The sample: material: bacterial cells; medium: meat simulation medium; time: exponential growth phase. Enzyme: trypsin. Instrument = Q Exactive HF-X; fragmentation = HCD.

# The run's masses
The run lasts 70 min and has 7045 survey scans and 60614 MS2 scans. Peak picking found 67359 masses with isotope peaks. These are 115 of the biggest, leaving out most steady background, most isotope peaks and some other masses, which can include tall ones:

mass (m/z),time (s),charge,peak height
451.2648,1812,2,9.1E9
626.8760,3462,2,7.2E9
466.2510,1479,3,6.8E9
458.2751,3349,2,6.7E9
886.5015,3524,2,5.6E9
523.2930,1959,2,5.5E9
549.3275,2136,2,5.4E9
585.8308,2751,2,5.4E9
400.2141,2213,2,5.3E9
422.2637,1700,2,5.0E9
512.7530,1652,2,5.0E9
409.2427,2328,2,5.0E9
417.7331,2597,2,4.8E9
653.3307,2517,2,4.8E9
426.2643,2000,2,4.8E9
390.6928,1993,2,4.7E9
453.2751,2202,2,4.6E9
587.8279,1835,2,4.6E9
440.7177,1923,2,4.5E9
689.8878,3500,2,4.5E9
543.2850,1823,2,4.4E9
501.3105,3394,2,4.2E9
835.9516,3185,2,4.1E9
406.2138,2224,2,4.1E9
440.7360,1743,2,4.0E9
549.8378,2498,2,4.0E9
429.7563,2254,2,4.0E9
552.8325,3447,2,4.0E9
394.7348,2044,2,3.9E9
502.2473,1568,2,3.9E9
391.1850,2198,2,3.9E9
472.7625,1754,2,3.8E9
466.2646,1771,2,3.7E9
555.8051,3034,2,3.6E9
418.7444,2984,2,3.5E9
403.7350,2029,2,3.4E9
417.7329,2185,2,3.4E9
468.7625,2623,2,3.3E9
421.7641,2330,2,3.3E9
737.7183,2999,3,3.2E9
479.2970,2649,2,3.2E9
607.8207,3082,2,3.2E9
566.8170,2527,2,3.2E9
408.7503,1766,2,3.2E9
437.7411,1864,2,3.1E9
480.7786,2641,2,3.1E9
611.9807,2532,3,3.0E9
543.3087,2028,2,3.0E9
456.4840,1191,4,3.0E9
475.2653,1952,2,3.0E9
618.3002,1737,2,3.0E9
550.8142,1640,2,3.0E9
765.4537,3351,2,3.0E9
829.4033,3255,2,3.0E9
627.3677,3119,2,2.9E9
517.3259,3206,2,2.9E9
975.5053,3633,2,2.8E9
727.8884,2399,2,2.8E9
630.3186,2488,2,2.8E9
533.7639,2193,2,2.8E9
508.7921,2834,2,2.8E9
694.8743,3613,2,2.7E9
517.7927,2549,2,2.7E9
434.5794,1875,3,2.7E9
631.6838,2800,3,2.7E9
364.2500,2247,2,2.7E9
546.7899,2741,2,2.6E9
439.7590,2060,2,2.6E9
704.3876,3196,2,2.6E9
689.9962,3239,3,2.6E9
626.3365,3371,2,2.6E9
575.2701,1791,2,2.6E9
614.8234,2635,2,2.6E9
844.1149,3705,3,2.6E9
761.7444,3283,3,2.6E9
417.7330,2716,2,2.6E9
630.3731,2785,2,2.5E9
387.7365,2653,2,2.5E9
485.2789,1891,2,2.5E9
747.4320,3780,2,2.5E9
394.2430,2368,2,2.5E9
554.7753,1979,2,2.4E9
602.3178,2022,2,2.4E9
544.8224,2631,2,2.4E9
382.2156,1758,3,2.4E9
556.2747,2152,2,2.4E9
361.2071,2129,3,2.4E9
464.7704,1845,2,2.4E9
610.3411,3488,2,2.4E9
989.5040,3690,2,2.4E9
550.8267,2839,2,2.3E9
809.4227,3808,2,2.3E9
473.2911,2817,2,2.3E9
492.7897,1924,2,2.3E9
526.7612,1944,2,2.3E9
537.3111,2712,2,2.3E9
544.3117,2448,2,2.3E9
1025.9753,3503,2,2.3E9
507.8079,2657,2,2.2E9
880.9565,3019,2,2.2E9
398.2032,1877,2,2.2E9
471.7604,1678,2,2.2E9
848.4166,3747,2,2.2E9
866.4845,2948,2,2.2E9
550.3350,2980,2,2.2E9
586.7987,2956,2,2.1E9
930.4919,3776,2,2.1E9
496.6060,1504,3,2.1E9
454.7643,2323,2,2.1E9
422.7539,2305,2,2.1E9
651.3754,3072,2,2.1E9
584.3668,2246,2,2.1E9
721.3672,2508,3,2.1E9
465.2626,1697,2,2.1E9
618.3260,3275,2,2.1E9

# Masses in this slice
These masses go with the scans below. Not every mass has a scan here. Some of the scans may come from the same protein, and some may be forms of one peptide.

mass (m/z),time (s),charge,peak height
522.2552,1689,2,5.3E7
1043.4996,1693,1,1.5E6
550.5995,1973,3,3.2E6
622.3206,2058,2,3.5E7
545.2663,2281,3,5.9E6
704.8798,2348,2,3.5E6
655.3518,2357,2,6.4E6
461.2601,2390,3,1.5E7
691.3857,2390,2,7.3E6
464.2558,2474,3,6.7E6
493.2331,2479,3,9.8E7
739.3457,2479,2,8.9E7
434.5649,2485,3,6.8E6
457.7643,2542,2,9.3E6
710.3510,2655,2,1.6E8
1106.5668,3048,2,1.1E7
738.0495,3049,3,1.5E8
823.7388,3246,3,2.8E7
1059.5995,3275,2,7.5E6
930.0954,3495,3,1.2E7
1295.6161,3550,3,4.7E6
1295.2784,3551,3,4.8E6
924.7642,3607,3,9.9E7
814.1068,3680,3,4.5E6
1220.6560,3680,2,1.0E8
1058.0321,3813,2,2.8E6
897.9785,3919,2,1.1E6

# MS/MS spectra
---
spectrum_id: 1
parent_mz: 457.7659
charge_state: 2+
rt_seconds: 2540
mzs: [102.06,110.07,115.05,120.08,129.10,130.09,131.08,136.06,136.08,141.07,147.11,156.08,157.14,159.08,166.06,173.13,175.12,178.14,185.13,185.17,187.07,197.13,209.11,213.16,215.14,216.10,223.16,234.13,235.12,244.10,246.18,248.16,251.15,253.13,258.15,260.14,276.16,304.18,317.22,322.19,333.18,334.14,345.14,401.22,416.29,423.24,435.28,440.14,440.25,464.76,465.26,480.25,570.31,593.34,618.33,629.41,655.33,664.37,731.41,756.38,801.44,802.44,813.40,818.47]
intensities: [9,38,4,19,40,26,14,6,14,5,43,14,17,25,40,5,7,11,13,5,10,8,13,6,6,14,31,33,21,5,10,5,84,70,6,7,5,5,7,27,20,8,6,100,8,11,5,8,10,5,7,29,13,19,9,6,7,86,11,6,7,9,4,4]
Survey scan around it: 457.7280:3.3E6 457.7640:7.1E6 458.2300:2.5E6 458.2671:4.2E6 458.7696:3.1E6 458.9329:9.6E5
Peak assignments:
* 147.11 = y1
* 276.16 = y2
* 333.18 = y3
* 480.25 = y4
* 593.34 = y5
* 664.37 = y6
* 801.44 = y7
* 401.22 = y7^2
* 251.15 = b2
* 322.19 = b3
* 435.28 = b4
* 129.10 = y1-H2O
* 130.09 = y1-NH3
* 258.15 = y2-H2O
* 304.18 = b3-H2O
* 223.16 = a2
* 157.14 = int(AI-CO)
* 159.08 = int(GE-CO)
* 185.13 = int(AI)
* 187.07 = int(GE)
* 209.11 = int(HA)
* 334.14 = int(FGE)
* 102.06 = imm. E
* 110.07 = imm. H
* 120.08 = imm. F
Possible identities:
- LHAIFGEK (prob. 99%)

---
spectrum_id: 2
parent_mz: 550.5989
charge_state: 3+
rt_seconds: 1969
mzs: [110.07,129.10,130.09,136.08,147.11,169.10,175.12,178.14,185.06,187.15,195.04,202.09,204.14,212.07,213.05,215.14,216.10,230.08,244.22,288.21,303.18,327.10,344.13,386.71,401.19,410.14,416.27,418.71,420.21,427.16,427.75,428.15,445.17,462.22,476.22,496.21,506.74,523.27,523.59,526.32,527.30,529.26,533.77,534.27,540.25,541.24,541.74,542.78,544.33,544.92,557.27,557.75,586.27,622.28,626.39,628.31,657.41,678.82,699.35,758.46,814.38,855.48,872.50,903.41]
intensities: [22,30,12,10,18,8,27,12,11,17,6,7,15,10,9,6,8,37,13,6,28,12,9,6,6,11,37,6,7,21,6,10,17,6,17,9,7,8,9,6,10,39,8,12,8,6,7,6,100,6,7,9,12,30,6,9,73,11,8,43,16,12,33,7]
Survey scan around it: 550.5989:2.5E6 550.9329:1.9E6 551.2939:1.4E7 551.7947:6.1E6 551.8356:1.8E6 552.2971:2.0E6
Peak assignments:
* 147.11 = y1
* 418.71 = y6^2
* 586.27 = b5
* 699.35 = b6
* 814.38 = b7
* 476.22 = b8^2
* 557.75 = b9^2
* 622.28 = b10^2
* 678.82 = b11^2
* 129.10 = y1-H2O
* 130.09 = y1-NH3
* 386.71 = y6-CH4SO^2
* 529.26 = precursor-CH4SO^3
* 544.92 = precursor-NH3^3
* 110.07 = imm. H
* 136.08 = imm. Y
Possible identities:
- REDGQLDHYELM(ox)K (prob. 99%)
Another precursor seems to contribute: DNNTIQIQR, charge 2, m/z 551.30; its peaks: y1 175.12, b2 230.08, y2 303.18, b3 344.13, y3 416.27, b4 445.17, y4 544.33, y5 657.41, y6 758.46, y7 872.50

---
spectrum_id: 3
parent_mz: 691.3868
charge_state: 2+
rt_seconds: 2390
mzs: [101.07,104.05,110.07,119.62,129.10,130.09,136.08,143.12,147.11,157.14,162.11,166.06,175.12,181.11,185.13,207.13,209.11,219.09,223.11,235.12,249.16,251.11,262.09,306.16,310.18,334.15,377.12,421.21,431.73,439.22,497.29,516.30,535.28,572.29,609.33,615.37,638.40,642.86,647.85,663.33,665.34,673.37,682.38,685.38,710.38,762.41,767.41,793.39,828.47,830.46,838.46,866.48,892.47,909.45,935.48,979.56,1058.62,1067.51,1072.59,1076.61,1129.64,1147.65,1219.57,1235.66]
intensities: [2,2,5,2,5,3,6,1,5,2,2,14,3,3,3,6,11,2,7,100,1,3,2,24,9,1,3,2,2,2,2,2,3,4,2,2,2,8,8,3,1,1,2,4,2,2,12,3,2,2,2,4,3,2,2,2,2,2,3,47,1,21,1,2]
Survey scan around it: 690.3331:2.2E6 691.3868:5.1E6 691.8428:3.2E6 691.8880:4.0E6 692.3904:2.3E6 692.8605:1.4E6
Peak assignments:
* 147.11 = y1
* 310.18 = y2
* 439.22 = y3
* 609.33 = y5
* 710.38 = y6
* 767.41 = y7
* 866.48 = y8
* 979.56 = y9
* 1076.61 = y10
* 1147.65 = y11
* 642.86 = y12^2
* 235.12 = b2
* 306.16 = b3
* 516.30 = b5
* 615.37 = b6
* 830.46 = b9
* 1072.59 = b11
* 1235.66 = b12
* 129.10 = y1-H2O
* 130.09 = y1-NH3
* 421.21 = y3-H2O
* 1129.64 = y11-H2O
* 207.13 = a2
* 682.38 = precursor-H2O^2
* 181.11 = int(HA-CO)
* 209.11 = int(HA)
* 110.07 = imm. H
* 136.08 = imm. Y
Possible identities:
- PHAPLVGTGIEYK (prob. 99%)

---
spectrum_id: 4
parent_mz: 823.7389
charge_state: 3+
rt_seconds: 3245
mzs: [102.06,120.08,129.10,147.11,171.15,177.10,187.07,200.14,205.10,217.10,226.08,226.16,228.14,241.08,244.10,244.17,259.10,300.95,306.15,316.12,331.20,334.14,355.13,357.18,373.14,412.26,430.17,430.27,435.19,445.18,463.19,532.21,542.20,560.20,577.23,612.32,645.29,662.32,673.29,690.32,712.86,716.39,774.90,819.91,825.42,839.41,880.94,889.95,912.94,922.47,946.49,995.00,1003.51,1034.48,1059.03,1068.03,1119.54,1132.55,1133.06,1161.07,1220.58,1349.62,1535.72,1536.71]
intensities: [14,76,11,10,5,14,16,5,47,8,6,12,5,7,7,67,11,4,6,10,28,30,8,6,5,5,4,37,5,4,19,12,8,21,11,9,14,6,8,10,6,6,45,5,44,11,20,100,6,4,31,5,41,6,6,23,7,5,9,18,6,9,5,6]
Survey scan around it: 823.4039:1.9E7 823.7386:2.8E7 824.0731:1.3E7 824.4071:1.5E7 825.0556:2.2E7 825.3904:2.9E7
Peak assignments:
* 147.11 = y1
* 244.17 = y2
* 331.20 = y3
* 430.27 = y4
* 839.41 = y7
* 612.32 = y10^2
* 774.90 = y13^2
* 825.42 = y14^2
* 889.95 = y15^2
* 946.49 = y16^2
* 1003.51 = y17^2
* 1068.03 = y18^2
* 1132.55 = y19^2
* 1161.07 = y20^2
* 205.10 = b2
* 334.14 = b3
* 463.19 = b4
* 577.23 = b5
* 690.32 = b6
* 129.10 = y1-H2O
* 226.16 = y2-H2O
* 412.26 = y4-H2O
* 880.94 = y15-H2O^2
* 995.00 = y17-NH3^2
* 1059.03 = y18-H2O^2
* 445.18 = b4-H2O
* 560.20 = b5-NH3
* 673.29 = b6-NH3
* 177.10 = a2
* 306.15 = a3
* 435.19 = a4
* 662.32 = a6
* 187.07 = int(GE)
* 200.14 = int(NI-CO)
* 226.08 = int(EN-H2O)
* 228.14 = int(NI)
* 241.08 = int(EE-H2O)
* 244.10 = int(EN)
* 259.10 = int(EE)
* 316.12 = int(GEE)
* 355.13 = int(EEN-H2O)
* 357.18 = int(ENI)
* 373.14 = int(EEN)
* 102.06 = imm. E
* 120.08 = imm. F
* 1133.06 = y19^2 13C
Possible identities:
- FGEENIETPIDRIDYMDVSPK at M+1 (prob. 99%)

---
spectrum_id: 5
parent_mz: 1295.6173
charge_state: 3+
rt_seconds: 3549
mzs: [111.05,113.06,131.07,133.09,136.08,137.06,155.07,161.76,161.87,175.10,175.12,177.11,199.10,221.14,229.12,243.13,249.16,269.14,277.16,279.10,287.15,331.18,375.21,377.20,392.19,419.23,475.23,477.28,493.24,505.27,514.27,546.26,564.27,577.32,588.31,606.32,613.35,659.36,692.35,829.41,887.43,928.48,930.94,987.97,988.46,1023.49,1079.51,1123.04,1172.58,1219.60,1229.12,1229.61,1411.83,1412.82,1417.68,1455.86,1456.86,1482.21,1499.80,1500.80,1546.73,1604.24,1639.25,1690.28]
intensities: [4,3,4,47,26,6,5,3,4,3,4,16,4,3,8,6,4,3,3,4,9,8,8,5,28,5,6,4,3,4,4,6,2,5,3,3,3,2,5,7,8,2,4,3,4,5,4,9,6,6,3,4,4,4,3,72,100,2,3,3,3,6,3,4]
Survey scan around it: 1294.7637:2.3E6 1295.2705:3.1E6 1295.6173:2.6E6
Peak assignments:
* 175.12 = y1
* 377.20 = y3
* 577.32 = y5
* 692.35 = y6
* 829.41 = y7
* 928.48 = y8
* 1219.60 = y11
* 887.43 = y16^2
* 930.94 = y17^2
* 987.97 = y18^2
* 1023.49 = y19^2
* 1123.04 = y21^2
* 1172.58 = y22^2
* 1229.12 = y23^2
* 1417.68 = y26^2
* 1482.21 = y27^2
* 1546.73 = y28^2
* 1604.24 = y29^2
* 1690.28 = y31^2
* 229.12 = b2
* 392.19 = b3
* 505.27 = b4
* 606.32 = b5
* 588.31 = b5-H2O
* 659.36 = b6-H2O
* 477.28 = a4
* 493.24 = int(DYLT)
* 136.08 = imm. Y
* 988.46 = y18^2 13C
* 1229.61 = y23^2 13C
Possible identities:
- IDYLTADEEDN(deam)FIVAQANSPLNDDGSFVHDTVMAR at M+1 (prob. 90%)

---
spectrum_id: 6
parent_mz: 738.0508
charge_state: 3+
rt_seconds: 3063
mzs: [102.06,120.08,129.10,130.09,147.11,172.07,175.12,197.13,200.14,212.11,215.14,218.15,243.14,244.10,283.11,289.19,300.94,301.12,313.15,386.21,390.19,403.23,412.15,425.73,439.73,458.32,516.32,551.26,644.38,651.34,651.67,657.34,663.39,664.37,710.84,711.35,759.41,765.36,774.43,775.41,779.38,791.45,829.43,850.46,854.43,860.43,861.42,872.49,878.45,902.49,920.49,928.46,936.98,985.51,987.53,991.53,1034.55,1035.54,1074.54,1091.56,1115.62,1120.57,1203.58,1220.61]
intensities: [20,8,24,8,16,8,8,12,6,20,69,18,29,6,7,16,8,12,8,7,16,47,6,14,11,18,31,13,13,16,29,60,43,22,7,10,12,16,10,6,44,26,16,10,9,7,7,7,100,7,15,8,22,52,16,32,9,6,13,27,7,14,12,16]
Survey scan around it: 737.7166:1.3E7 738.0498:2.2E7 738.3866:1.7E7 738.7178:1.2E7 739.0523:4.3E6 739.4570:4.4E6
Peak assignments:
* 175.12 = y1
* 458.32 = y4
* 644.38 = y6
* 759.41 = y7
* 987.53 = y9
* 1115.62 = y10
* 829.43 = y15^2
* 936.98 = y17^2
* 985.51 = y18^2
* 657.34 = y18^3
* 243.14 = b2
* 928.46 = y17-NH3^2
* 102.06 = a1
* 215.14 = a2
* 244.10 = int(ADG)
* 313.15 = int(PNT)
Possible identities:
- EIPNTGEDQLKDLDADGIIR (prob. 99%)
Another precursor seems to contribute: LGEHNIDVLEGNEQFINAAK, charge 3, m/z 737.72; its peaks: y1 147.11, y2 218.15, y3 289.19, y4 403.23, y5 516.32, b5 551.26, y6 663.39, b7 779.38, y7 791.45, b8 878.45, y8 920.49, b9 991.53, y9 1034.55, y10 1091.56, b10 1120.57, y11 1220.61

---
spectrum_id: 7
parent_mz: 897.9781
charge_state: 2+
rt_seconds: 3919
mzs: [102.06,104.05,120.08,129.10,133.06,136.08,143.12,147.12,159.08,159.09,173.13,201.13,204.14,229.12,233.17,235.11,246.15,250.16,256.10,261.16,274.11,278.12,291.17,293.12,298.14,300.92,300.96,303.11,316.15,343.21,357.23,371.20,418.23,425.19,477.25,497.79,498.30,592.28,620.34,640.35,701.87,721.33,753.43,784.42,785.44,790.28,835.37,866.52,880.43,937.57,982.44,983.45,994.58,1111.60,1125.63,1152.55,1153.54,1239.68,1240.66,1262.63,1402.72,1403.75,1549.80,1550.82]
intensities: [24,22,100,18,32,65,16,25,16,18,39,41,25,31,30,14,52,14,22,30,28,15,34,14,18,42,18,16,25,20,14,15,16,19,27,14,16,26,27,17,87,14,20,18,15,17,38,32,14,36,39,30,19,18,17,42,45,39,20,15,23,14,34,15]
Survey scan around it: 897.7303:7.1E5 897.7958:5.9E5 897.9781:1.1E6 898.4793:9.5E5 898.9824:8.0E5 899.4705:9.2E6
Peak assignments:
* 133.06 = y1
* 246.15 = y2
* 201.13 = b2
* 357.23 = b3
* 640.35 = b6
* 753.43 = b7
* 866.52 = b8
* 937.57 = b9
* 994.58 = b10
* 497.79 = b10^2
* 1239.68 = b12
* 620.34 = b12^2
* 1402.72 = b13
* 701.87 = b13^2
* 1549.80 = b14
* 229.12 = y2-NH3
* 173.13 = a2
* 233.17 = int(FL-CO)
* 261.16 = int(FL)
* 303.11 = int(GMN)
* 425.19 = int(NYF)
* 104.05 = imm. M
* 120.08 = imm. F
* 136.08 = imm. Y
* 498.30 = b10^2 13C
Possible identities:
- TVRPADILAGMNYFLN (prob. 99%)

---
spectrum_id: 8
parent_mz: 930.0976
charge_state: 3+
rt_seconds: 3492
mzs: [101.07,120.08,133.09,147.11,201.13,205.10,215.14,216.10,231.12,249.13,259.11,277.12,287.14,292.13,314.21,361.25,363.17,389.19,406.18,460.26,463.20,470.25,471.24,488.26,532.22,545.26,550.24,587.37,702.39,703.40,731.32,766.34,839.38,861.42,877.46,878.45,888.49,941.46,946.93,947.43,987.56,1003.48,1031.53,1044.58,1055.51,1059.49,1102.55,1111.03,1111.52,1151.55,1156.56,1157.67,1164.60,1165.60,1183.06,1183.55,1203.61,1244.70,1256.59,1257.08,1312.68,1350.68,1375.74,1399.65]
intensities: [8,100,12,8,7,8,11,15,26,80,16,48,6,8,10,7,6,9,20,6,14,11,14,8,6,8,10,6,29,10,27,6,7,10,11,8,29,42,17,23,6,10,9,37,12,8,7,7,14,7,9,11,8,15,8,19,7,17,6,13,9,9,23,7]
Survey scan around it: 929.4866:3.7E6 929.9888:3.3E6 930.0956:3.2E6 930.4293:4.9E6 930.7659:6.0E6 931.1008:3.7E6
Peak assignments:
* 147.11 = y1
* 545.26 = y4
* 731.32 = y6
* 941.46 = y8
* 471.24 = y8^2
* 1055.51 = y9
* 1156.56 = y10
* 1399.65 = y12
* 839.38 = y14^2
* 946.93 = y16^2
* 1003.48 = y17^2
* 1111.03 = y19^2
* 1183.06 = y21^2
* 1256.59 = y22^2
* 277.12 = b2
* 1111.52 = b10
* 877.46 = y8-CH4SO
* 259.11 = b2-H2O
* 406.18 = b3-H2O
* 463.20 = b4-H2O
* 550.24 = b5-H2O
* 249.13 = a2
* 201.13 = int(LS)
* 205.10 = int(FG)
* 216.10 = int(SQ)
* 292.13 = int(FGS)
* 363.17 = int(SQF)
* 101.07 = imm. Q
* 120.08 = imm. F
* 947.43 = y16^2 13C
* 1257.08 = y22^2 13C
Possible identities:
- EFFGSSQLSQFMDQTNPLGEM(ox)NHK (prob. 99%)

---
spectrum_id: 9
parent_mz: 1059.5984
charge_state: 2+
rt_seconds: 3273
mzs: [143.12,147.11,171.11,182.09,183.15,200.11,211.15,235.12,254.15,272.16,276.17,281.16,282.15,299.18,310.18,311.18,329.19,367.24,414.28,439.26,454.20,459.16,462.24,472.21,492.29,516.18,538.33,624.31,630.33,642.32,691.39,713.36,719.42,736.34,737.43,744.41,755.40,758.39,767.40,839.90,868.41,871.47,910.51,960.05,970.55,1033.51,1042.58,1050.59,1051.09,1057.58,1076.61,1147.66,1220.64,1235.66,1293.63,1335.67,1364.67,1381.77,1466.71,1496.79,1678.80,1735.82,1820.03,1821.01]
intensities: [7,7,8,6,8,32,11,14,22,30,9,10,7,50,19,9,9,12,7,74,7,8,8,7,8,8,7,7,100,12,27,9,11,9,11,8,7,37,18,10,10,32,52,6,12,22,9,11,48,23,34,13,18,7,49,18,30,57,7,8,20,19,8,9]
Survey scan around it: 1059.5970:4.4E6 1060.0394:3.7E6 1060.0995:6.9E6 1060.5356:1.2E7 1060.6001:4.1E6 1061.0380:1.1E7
Against scan 3, this peptide measures about 736.42 Da heavier. The peaks in common include scan 3's y1, y2, y7, y10 and y11. Moved by the same mass: that scan's b3 to 1042.58 (b10 here).
Peak assignments:
* 147.11 = y1
* 310.18 = y2
* 767.40 = y7
* 1076.61 = y10
* 1147.66 = y11
* 1381.77 = y13
* 691.39 = y13^2
* 1496.79 = y14
* 1820.03 = y17
* 910.51 = y17^2
* 960.05 = y18^2
* 200.11 = b2
* 299.18 = b3
* 737.43 = b7
* 1042.58 = b10
* 182.09 = b2-H2O
* 281.16 = b3-H2O
* 282.15 = b3-NH3
* 492.29 = b5-NH3
* 719.42 = b7-H2O
* 1050.59 = precursor-H2O^2
* 1051.09 = precursor-NH3^2
* 254.15 = int(TGI-H2O)
* 272.16 = int(TGI)
* 329.19 = int(GTGI)
* 367.24 = int(PLVG)
* 439.26 = int(PLLD)
Possible identities:
- QAVPLLDPHAPLVGTGIEYK (prob. 90%)

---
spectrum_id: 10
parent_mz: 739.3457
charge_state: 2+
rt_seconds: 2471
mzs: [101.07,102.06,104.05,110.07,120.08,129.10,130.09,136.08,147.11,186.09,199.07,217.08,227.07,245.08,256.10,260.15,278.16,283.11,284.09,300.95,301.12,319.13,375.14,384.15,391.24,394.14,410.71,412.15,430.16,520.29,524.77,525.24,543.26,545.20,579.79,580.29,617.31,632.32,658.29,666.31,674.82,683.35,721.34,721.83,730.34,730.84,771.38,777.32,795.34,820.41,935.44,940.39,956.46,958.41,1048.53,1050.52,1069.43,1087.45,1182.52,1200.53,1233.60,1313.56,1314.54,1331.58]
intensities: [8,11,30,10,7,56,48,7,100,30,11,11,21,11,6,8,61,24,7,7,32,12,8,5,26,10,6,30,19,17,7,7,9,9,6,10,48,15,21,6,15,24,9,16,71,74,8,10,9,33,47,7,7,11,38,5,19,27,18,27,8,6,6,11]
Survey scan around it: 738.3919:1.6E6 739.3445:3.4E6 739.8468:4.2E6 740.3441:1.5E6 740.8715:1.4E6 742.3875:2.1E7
Peak assignments:
* 147.11 = y1
* 278.16 = y2
* 391.24 = y3
* 520.29 = y4
* 683.35 = y5
* 820.41 = y6
* 410.71 = y6^2
* 935.44 = y7
* 1048.53 = y8
* 524.77 = y8^2
* 1233.60 = y10
* 617.31 = y10^2
* 674.82 = y11^2
* 245.08 = b2
* 430.16 = b4
* 795.34 = b7
* 958.41 = b8
* 1087.45 = b9
* 1200.53 = b10
* 1331.58 = b11
* 129.10 = y1-H2O
* 130.09 = y1-NH3
* 260.15 = y2-H2O
* 579.79 = y9-H2O^2
* 580.29 = y9-NH3^2
* 666.31 = y11-NH3^2
* 227.07 = b2-H2O
* 412.15 = b4-H2O
* 525.24 = b5-H2O
* 777.32 = b7-H2O
* 940.39 = b8-H2O
* 1069.43 = b9-H2O
* 1182.52 = b10-H2O
* 1313.56 = b11-H2O
* 1314.54 = b11-NH3
* 102.06 = a1
* 217.08 = a2
* 730.34 = precursor-H2O^2
* 730.84 = precursor-NH3^2
* 186.09 = int(GQ)
* 301.12 = int(DGQ)
* 543.26 = int(HYEL)
* 545.20 = int(DHYE)
* 101.07 = imm. Q
* 104.05 = imm. M
* 110.07 = imm. H
* 136.08 = imm. Y
Possible identities:
- EDGQLDHYELMK (prob. 99%)

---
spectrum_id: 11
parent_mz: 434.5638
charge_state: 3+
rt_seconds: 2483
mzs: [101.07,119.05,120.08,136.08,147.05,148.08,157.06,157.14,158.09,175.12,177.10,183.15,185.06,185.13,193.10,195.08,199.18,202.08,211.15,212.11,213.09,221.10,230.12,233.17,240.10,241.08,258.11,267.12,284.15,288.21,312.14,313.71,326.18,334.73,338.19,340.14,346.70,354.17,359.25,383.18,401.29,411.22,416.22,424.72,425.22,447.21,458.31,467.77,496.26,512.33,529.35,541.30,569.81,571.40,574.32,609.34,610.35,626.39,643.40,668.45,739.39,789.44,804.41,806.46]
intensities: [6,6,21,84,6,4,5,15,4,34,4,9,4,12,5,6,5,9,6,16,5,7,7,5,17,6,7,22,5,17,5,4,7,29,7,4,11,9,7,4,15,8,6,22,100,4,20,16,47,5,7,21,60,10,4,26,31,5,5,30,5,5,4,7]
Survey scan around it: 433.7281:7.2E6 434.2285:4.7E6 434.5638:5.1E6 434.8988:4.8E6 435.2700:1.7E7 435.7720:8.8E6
Peak assignments:
* 175.12 = y1
* 346.70 = y5^2
* 411.22 = y6^2
* 467.77 = y7^2
* 541.30 = y8^2
* 569.81 = y9^2
* 221.10 = b2
* 158.09 = y1-NH3
* 574.32 = y4-NH3
* 338.19 = y5-NH3^2
* 804.41 = y6-NH3
* 193.10 = a2
* 120.08 = imm. F
* 136.08 = imm. Y
Possible identities:
- YGFIETPYRR (prob. 90%)
- YGFLETPYRR (prob. 5%)
Another precursor seems to contribute: SNPLVLAR, charge 2, m/z 435.27; its peaks: b2 202.08, y3 359.25, y4 458.31, y5 571.40, y6 668.45

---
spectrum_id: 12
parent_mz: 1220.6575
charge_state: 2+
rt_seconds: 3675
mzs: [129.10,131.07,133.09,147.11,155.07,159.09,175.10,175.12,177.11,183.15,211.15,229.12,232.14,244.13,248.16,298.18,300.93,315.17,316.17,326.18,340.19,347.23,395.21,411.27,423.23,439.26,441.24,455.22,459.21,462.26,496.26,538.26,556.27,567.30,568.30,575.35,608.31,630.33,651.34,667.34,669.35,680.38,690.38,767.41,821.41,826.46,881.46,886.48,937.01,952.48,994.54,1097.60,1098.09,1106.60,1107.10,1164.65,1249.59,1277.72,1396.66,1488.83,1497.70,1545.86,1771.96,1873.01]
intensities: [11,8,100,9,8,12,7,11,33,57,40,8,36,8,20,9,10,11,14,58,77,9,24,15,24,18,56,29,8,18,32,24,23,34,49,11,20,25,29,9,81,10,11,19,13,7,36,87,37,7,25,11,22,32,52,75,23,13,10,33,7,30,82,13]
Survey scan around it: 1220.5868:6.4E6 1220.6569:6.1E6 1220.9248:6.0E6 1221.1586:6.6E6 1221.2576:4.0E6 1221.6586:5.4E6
Peak assignments:
* 175.12 = y1
* 232.14 = y2
* 395.21 = y3
* 496.26 = y4
* 567.30 = y5
* 680.38 = y6
* 767.41 = y7
* 881.46 = y8
* 994.54 = y9
* 1164.65 = y11
* 1488.83 = y14
* 1545.86 = y15
* 1771.96 = y17
* 886.48 = y17^2
* 1873.01 = y18
* 937.01 = y18^2
* 1106.60 = y21^2
* 229.12 = b2
* 326.18 = b3
* 439.26 = b4
* 568.30 = b5
* 669.35 = b6
* 952.48 = b9
* 1097.60 = y21-H2O^2
* 1098.09 = y21-NH3^2
* 651.34 = b6-H2O
* 298.18 = a3
* 411.27 = a4
* 183.15 = int(PI-CO)
* 211.15 = int(PI)
* 315.17 = int(INS)
* 340.19 = int(PIE)
* 441.24 = int(PIET)
* 455.22 = int(DPIE)
* 608.31 = int(PEGPNI)
* 667.34 = int(PIETPE)
* 1107.10 = y21^2 13C
Possible identities:
- IDPIETPEGPNIGLINSLATYGR (prob. 99%)

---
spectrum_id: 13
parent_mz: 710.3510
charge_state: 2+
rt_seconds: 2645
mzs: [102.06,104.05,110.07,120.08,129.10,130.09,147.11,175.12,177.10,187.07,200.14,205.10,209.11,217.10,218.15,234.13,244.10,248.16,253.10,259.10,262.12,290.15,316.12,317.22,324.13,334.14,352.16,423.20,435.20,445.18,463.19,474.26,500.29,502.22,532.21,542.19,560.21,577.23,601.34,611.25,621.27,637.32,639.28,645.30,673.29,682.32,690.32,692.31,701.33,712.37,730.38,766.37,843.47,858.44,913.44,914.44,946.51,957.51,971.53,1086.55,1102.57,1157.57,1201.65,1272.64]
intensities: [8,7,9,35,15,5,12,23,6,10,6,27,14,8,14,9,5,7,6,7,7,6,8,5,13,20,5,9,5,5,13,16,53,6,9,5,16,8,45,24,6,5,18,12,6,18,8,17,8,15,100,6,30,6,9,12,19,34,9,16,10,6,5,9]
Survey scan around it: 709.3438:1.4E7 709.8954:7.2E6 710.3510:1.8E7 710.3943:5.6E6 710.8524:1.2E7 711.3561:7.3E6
Peak assignments:
* 175.12 = y1
* 290.15 = y2
* 500.29 = y4
* 601.34 = y5
* 730.38 = y6
* 843.47 = y7
* 957.51 = y8
* 1086.55 = y9
* 205.10 = b2
* 334.14 = b3
* 463.19 = b4
* 577.23 = b5
* 690.32 = b6
* 712.37 = y6-H2O
* 445.18 = b4-H2O
* 560.21 = b5-NH3
* 673.29 = b6-NH3
* 177.10 = a2
* 187.07 = int(GE)
* 244.10 = int(EN)
* 259.10 = int(EE)
* 316.12 = int(GEE)
* 102.06 = imm. E
* 120.08 = imm. F
Possible identities:
- FGEENIETPIDR (prob. 99%)

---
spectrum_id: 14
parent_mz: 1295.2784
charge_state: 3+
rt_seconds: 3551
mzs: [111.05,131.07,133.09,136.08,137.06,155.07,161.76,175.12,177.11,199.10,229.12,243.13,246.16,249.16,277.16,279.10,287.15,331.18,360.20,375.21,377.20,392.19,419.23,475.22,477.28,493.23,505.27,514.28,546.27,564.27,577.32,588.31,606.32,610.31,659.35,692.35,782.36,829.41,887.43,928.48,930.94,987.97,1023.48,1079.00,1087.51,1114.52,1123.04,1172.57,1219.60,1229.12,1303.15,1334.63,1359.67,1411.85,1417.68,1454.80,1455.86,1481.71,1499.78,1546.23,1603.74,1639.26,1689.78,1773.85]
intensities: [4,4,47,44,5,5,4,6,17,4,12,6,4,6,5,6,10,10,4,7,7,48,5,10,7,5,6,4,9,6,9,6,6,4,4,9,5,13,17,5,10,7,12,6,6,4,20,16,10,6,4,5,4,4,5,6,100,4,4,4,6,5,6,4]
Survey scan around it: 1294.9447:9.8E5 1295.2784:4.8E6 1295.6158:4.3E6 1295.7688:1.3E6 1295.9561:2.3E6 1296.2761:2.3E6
Peak assignments:
* 175.12 = y1
* 246.16 = y2
* 377.20 = y3
* 577.32 = y5
* 692.35 = y6
* 829.41 = y7
* 928.48 = y8
* 1219.60 = y11
* 610.31 = y11^2
* 1334.63 = y12
* 782.36 = y14^2
* 1773.85 = y16
* 887.43 = y16^2
* 930.94 = y17^2
* 987.97 = y18^2
* 1023.48 = y19^2
* 1087.51 = y20^2
* 1123.04 = y21^2
* 1172.57 = y22^2
* 1229.12 = y23^2
* 1359.67 = y25^2
* 1481.71 = y27^2
* 1546.23 = y28^2
* 1603.74 = y29^2
* 1639.26 = y30^2
* 1689.78 = y31^2
* 229.12 = b2
* 392.19 = b3
* 505.27 = b4
* 606.32 = b5
* 1079.00 = y20-NH3^2
* 1114.52 = y21-NH3^2
* 588.31 = b5-H2O
* 659.35 = b6-H2O
* 477.28 = a4
* 249.16 = int(YL-CO)
* 277.16 = int(YL)
* 279.10 = int(DY)
* 375.21 = int(NFI)
* 493.23 = int(DYLT)
* 136.08 = imm. Y
Possible identities:
- IDYLTADEEDNFIVAQANSPLNDDGSFVHDTVMAR at M+1 (prob. 99%)

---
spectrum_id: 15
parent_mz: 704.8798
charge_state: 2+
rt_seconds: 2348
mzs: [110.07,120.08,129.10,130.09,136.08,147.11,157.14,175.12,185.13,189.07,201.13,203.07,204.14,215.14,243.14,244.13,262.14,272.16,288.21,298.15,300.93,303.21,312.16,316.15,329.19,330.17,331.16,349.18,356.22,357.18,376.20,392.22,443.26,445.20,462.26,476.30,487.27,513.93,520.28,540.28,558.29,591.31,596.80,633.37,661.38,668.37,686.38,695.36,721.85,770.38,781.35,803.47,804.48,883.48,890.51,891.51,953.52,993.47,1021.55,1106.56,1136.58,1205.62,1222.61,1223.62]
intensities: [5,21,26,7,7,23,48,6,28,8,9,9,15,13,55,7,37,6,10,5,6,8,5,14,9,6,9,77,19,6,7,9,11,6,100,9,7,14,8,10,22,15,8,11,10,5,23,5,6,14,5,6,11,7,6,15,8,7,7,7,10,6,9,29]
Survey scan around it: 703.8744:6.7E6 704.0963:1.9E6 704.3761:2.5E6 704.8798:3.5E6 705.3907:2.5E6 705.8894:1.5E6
Peak assignments:
* 147.11 = y1
* 204.14 = y2
* 303.21 = y3
* 953.52 = y9
* 357.18 = b4
* 993.47 = b10
* 1106.56 = b11
* 1205.62 = b12
* 130.09 = y1-NH3
* 129.10 = a2
* 329.19 = a4
* 110.07 = imm. H
Possible identities:
- VGAEVHDGDILVGK (prob. 90%)
Another precursor seems to contribute: ALSDESGIIQSSAK, charge 2, m/z 703.37; its peaks: b2 185.13, b3 272.16, y4 392.22, y5 520.28, y6 633.37, y8 803.47, y9 890.51

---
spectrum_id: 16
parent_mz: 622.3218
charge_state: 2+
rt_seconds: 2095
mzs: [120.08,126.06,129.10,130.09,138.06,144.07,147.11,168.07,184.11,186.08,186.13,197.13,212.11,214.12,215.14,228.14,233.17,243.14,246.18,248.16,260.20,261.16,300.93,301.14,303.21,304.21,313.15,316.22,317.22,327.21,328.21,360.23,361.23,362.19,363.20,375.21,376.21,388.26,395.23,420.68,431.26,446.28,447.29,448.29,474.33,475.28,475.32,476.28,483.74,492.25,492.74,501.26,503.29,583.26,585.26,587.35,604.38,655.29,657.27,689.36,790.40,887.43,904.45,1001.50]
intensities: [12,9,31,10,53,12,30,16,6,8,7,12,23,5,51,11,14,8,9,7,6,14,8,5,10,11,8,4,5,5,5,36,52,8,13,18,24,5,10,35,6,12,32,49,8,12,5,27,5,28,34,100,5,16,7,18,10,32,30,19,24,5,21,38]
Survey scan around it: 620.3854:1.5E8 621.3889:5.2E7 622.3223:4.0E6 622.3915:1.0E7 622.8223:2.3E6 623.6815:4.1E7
Peak assignments:
* 147.11 = y1
* 260.20 = y2
* 388.26 = y3
* 503.29 = y4
* 689.36 = y6
* 790.40 = y7
* 904.45 = y8
* 1001.50 = y9
* 501.26 = y9^2
* 243.14 = b2
* 129.10 = y1-H2O
* 130.09 = y1-NH3
* 887.43 = y8-NH3
* 492.25 = y9-H2O^2
* 492.74 = y9-NH3^2
* 215.14 = a2
* 313.15 = int(PNT)
Possible identities:
- EIPNTGEDQLK (prob. 99%)

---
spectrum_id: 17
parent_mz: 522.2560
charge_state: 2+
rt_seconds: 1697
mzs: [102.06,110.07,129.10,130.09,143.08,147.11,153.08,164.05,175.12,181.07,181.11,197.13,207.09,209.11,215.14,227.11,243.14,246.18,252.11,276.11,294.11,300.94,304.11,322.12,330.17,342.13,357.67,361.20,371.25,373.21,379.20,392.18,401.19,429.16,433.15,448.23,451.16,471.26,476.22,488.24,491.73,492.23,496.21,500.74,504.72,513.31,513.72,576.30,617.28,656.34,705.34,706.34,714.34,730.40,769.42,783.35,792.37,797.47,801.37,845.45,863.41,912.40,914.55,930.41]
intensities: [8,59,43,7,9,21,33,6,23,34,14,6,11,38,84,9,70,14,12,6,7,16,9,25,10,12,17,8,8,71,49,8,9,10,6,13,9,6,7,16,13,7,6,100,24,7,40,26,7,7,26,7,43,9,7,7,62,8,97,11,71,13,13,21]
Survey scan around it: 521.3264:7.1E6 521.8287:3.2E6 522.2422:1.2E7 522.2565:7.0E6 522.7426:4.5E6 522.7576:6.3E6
Peak assignments:
* 147.11 = y1
* 373.21 = y3
* 488.24 = y4
* 617.28 = y5
* 714.34 = y6
* 357.67 = y6^2
* 801.37 = y7
* 401.19 = y7^2
* 930.41 = y8
* 243.14 = b2
* 330.17 = b3
* 129.10 = y1-H2O
* 130.09 = y1-NH3
* 392.18 = y7-H2O^2
* 912.40 = y8-H2O
* 215.14 = a2
* 342.13 = int(PED)
* 429.16 = int(SPED)
* 102.06 = imm. E
Possible identities:
- IESPEDPEK (prob. 99%)

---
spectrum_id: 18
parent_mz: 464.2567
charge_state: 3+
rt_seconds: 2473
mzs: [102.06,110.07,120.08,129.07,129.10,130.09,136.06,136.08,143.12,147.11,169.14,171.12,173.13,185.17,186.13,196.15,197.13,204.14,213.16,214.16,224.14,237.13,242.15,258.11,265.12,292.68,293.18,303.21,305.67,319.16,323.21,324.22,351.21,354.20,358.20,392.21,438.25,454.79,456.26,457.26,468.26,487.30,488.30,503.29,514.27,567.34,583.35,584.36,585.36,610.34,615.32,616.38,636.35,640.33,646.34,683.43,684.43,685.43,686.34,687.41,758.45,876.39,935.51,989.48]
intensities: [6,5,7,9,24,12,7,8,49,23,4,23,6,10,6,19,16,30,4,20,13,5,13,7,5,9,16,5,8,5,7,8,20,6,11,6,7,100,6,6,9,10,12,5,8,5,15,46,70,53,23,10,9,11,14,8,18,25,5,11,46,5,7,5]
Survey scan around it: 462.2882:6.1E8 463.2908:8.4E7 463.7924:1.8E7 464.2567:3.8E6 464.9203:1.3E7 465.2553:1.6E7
Peak assignments:
* 147.11 = y1
* 204.14 = y2
* 303.21 = y3
* 935.51 = y9
* 468.26 = y9^2
* 646.34 = y13^2
* 130.09 = y1-NH3
* 186.13 = y2-H2O
* 129.10 = a2
* 102.06 = imm. E
* 110.07 = imm. H
Possible identities:
- VGAEVHDGD(-h2o)ILVGK (prob. 30%)
- VGAEVHD(-h2o)GDILVGK (prob. 5%)

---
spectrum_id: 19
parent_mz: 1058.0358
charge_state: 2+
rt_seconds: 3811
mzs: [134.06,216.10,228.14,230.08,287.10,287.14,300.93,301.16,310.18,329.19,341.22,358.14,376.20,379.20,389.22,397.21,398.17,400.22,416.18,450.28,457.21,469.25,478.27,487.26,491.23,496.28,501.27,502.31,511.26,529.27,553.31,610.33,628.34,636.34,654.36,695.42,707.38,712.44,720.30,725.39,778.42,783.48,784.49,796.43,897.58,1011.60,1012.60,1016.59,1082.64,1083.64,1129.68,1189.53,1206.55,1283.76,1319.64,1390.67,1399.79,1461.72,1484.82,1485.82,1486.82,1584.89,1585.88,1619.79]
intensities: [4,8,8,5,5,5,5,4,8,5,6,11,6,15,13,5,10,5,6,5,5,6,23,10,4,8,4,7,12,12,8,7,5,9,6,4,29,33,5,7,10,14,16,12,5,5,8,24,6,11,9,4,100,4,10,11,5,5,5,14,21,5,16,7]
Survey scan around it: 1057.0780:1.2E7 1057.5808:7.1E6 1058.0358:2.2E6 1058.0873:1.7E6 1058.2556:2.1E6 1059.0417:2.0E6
Peak assignments:
* 376.20 = y3
* 491.23 = y4
* 720.30 = y6
* 1206.55 = y10
* 1319.64 = y11
* 1390.67 = y12
* 1461.72 = y13
* 1619.79 = y15
* 310.18 = b3
* 397.21 = b4
* 496.28 = b5
* 553.31 = b6
* 654.36 = b7
* 725.39 = b8
* 796.43 = b9
* 1189.53 = y10-NH3
* 379.20 = b4-H2O
* 478.27 = b5-H2O
* 636.34 = b7-H2O
* 707.38 = b8-H2O
* 778.42 = b9-H2O
* 230.08 = int(ND)
* 301.16 = int(GTAA)
* 329.19 = int(VGTA)
Possible identities:
- (pyro)-QVVSVGTAAIPFLENDDSNR (prob. 99%)
Another precursor seems to contribute: EASQLVSDSLADIAPLLNQK, charge 2, m/z 1056.58; its peaks: y3 389.22, y4 502.31, b5 529.27, b6 628.34, y6 712.44, y7 783.48, y9 1011.60, y10 1082.64, y14 1484.82

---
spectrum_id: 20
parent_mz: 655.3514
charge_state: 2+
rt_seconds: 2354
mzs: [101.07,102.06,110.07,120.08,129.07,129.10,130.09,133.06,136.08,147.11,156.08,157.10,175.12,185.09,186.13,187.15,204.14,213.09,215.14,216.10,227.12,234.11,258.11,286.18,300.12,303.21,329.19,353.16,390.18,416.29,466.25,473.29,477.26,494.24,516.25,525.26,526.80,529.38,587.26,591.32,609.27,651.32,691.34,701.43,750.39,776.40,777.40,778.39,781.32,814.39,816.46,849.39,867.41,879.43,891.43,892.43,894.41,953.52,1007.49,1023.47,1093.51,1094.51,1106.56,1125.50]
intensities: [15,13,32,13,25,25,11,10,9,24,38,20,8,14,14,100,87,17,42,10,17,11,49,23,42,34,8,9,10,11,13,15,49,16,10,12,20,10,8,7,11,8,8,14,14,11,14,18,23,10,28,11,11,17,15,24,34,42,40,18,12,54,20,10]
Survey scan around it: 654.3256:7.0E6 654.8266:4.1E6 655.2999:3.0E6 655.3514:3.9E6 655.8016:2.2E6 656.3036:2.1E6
Relative to scan 15, the neutral mass is about 99.06 Da lighter. Shared peaks include scan 15's y1, y2, y3 and y9. Shifted by that mass: scan 15's b10 to 894.41 (b9 here), b11 to 1007.49 (b10 here), b12 to 1106.56 (b11 here).
Peak assignments:
* 147.11 = y1
* 204.14 = y2
* 303.21 = y3
* 416.29 = y4
* 529.38 = y5
* 701.43 = y7
* 816.46 = y8
* 953.52 = y9
* 477.26 = y9^2
* 526.80 = y10^2
* 591.32 = y11^2
* 129.07 = b2
* 258.11 = b3
* 494.24 = b5
* 609.27 = b6
* 781.32 = b8
* 894.41 = b9
* 1007.49 = b10
* 1106.56 = b11
* 129.10 = y1-H2O
* 130.09 = y1-NH3
* 186.13 = y2-H2O
* 286.18 = y3-NH3
* 101.07 = a2
* 466.25 = a5
* 157.10 = int(VG)
* 102.06 = imm. E
* 110.07 = imm. H
Possible identities:
- GAEVHDGDILVGK (prob. 70%)
- GAEVHDGDLLVGK (prob. 30%)

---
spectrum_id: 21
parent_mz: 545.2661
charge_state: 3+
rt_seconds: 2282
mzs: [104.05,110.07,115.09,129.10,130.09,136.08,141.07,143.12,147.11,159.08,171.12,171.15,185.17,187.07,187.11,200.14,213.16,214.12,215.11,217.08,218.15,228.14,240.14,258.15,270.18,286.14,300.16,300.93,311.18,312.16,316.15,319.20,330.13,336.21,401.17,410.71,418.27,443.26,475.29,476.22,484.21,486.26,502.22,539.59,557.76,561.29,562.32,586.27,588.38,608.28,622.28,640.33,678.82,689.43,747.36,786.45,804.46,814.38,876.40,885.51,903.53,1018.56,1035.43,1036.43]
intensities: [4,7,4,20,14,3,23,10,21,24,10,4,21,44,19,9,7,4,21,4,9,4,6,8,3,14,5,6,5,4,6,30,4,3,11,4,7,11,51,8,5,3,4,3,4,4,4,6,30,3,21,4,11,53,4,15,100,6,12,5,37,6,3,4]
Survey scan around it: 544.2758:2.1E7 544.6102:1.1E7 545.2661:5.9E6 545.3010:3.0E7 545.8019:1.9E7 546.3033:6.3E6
Compared with scan 2, the neutral mass is about 16.00 Da lighter. Recurring here: scan 2's b5, b7, b8^2, b9^2, b10^2, b11^2 and y1. Moved by the same mass, divided by the ion's charge: scan 2's y6^2 to 410.71.
Peak assignments:
* 147.11 = y1
* 410.71 = y6^2
* 586.27 = b5
* 814.38 = b7
* 476.22 = b8^2
* 557.76 = b9^2
* 622.28 = b10^2
* 678.82 = b11^2
* 129.10 = y1-H2O
* 130.09 = y1-NH3
* 539.59 = precursor-NH3^3
* 104.05 = imm. M
* 110.07 = imm. H
* 136.08 = imm. Y
Possible identities:
- REDGQLDHYELMK (prob. 90%)
Another precursor seems to contribute: ADVDTLGVTAK, charge 2, m/z 545.30; its peaks: b2 187.07, y2 218.15, b3 286.14, y3 319.20, b4 401.17, y4 418.27, y5 475.29, b5 502.22, y6 588.38, y7 689.43, y8 804.46, y9 903.53

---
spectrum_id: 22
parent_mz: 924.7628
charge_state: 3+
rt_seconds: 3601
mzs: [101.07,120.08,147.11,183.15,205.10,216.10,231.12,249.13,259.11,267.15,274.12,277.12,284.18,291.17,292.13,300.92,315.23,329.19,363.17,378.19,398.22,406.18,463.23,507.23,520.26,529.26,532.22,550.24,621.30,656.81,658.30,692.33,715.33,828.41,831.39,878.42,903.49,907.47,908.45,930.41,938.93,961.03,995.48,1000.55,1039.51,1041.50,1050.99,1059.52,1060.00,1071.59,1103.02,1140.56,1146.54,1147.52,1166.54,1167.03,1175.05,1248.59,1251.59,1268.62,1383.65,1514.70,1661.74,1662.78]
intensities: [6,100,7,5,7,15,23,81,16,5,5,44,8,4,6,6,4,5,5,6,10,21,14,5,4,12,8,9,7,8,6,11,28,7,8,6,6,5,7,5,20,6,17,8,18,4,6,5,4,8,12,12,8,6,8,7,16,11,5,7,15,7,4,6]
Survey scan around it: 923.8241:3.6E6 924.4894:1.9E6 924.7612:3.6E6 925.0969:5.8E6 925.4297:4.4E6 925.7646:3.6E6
Compared with scan 8, this peptide measures about 16.00 Da lighter. The peaks in common include scan 8's b2 and y1. Moved by the same mass, divided by the ion's charge: scan 8's y4 to 529.26, y6 to 715.33, y8^2 to 463.23, y9 to 1039.51, y10 to 1140.56.
Peak assignments:
* 147.11 = y1
* 284.18 = y2
* 398.22 = y3
* 529.26 = y4
* 658.30 = y5
* 715.33 = y6
* 828.41 = y7
* 463.23 = y8^2
* 1039.51 = y9
* 520.26 = y9^2
* 1140.56 = y10
* 1268.62 = y11
* 1383.65 = y12
* 692.33 = y12^2
* 1514.70 = y13
* 1661.74 = y14
* 831.39 = y14^2
* 938.93 = y16^2
* 995.48 = y17^2
* 1059.52 = y18^2
* 1103.02 = y19^2
* 1146.54 = y20^2
* 1175.05 = y21^2
* 1248.59 = y22^2
* 277.12 = b2
* 267.15 = y2-NH3
* 907.47 = y8-H2O
* 908.45 = y8-NH3
* 1251.59 = y11-NH3
* 930.41 = y16-NH3^2
* 1050.99 = y18-NH3^2
* 1166.54 = y21-NH3^2
* 259.11 = b2-H2O
* 406.18 = b3-H2O
* 550.24 = b5-H2O
* 878.42 = b8-H2O
* 249.13 = a2
* 205.10 = int(FG)
* 216.10 = int(SQ)
* 274.12 = int(FGS-H2O)
* 292.13 = int(FGS)
* 329.19 = int(SQL)
* 363.17 = int(SQF)
* 101.07 = imm. Q
* 120.08 = imm. F
Possible identities:
- EFFGSSQLSQFMDQTNPLGEMNHK (prob. 99%)

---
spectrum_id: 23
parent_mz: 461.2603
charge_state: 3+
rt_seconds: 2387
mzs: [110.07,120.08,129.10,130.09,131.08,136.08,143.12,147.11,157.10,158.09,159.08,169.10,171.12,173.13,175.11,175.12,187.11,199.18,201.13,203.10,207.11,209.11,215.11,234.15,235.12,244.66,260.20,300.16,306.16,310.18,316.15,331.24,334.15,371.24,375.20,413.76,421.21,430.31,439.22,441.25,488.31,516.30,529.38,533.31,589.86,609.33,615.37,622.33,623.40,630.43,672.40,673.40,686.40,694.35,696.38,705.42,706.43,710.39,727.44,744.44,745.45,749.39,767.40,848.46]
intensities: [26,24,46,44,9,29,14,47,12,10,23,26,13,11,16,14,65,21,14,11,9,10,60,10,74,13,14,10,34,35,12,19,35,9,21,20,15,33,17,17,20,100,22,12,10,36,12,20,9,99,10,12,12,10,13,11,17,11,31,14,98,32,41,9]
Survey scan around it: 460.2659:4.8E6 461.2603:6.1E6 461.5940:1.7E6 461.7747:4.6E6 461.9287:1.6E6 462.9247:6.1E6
The same neutral mass as scan 3, in a different charge state and at about the same time. Recurring here: that scan's b5, b6, y1, y2, y3, y5, y6 and y7.
Peak assignments:
* 147.11 = y1
* 310.18 = y2
* 439.22 = y3
* 609.33 = y5
* 710.39 = y6
* 767.40 = y7
* 235.12 = b2
* 306.16 = b3
* 516.30 = b5
* 615.37 = b6
* 672.40 = b7
* 129.10 = y1-H2O
* 130.09 = y1-NH3
* 421.21 = y3-H2O
* 749.39 = y7-H2O
* 375.20 = y7-H2O^2
* 848.46 = y8-H2O
* 488.31 = a5
* 300.16 = int(GIE)
* 371.24 = int(LVGT)
* 110.07 = imm. H
* 136.08 = imm. Y
Possible identities:
- PHAPLVGTGIEYK (prob. 99%)

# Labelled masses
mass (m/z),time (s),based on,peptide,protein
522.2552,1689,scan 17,IESPEDPEK,rpoB
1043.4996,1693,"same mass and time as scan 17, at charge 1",IESPEDPEK,rpoB
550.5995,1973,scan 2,REDGQLDHYELM(ox)K,rpoB
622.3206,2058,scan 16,EIPNTGEDQLK,rpoB
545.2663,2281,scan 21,REDGQLDHYELMK,rpoB
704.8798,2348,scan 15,VGAEVHDGDILVGK,rpoB
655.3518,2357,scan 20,GAEVHDGDILVGK (I or L uncertain),rpoB
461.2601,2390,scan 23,PHAPLVGTGIEYK,rpoB
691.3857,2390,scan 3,PHAPLVGTGIEYK,rpoB
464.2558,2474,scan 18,VGAEVHDGD(-h2o)ILVGK (only a guess),"rpoB, if the peptide is right"
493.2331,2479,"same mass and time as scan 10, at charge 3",EDGQLDHYELMK,rpoB
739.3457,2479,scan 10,EDGQLDHYELMK,rpoB
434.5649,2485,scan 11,YGFIETPYRR,rpoB
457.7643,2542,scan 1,LHAIFGEK,rpoB
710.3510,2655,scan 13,FGEENIETPIDR,rpoB
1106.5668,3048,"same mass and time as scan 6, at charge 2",EIPNTGEDQLKDLDADGIIR,rpoB
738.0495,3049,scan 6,EIPNTGEDQLKDLDADGIIR,rpoB
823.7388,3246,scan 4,FGEENIETPIDRIDYMDVSPK at M+1,rpoB
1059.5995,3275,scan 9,QAVPLLDPHAPLVGTGIEYK,rpoB
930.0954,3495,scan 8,EFFGSSQLSQFMDQTNPLGEM(ox)NHK,rpoB
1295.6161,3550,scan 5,IDYLTADEEDN(deam)FIVAQANSPLNDDGSFVHDTVMAR at M+1,rpoB
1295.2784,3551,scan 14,IDYLTADEEDNFIVAQANSPLNDDGSFVHDTVMAR at M+1,rpoB
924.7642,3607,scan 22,EFFGSSQLSQFMDQTNPLGEMNHK,rpoB
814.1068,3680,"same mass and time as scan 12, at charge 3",IDPIETPEGPNIGLINSLATYGR,rpoB
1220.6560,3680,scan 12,IDPIETPEGPNIGLINSLATYGR,rpoB
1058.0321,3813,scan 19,(pyro)-QVVSVGTAAIPFLENDDSNR,rpoB
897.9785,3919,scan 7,TVRPADILAGMNYFLN,rpoB

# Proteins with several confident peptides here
- Scans 1, 2, 3, 4, 5, 6, 7, 8, 9, 10, 11, 12, 13, 14, 15, 16, 17, 19, 20, 21, 22 and 23: 18 peptides of DNA-directed RNA polymerase subunit beta (rpoB, A0A9Q3SW08). These scans cover residues 357-365, 381-396, 466-489, 520-542, 546-555, 567-642, 652-671, 700-712, 810-843 and 859-866 of its 1204 residues. Scan 18 may belong here too.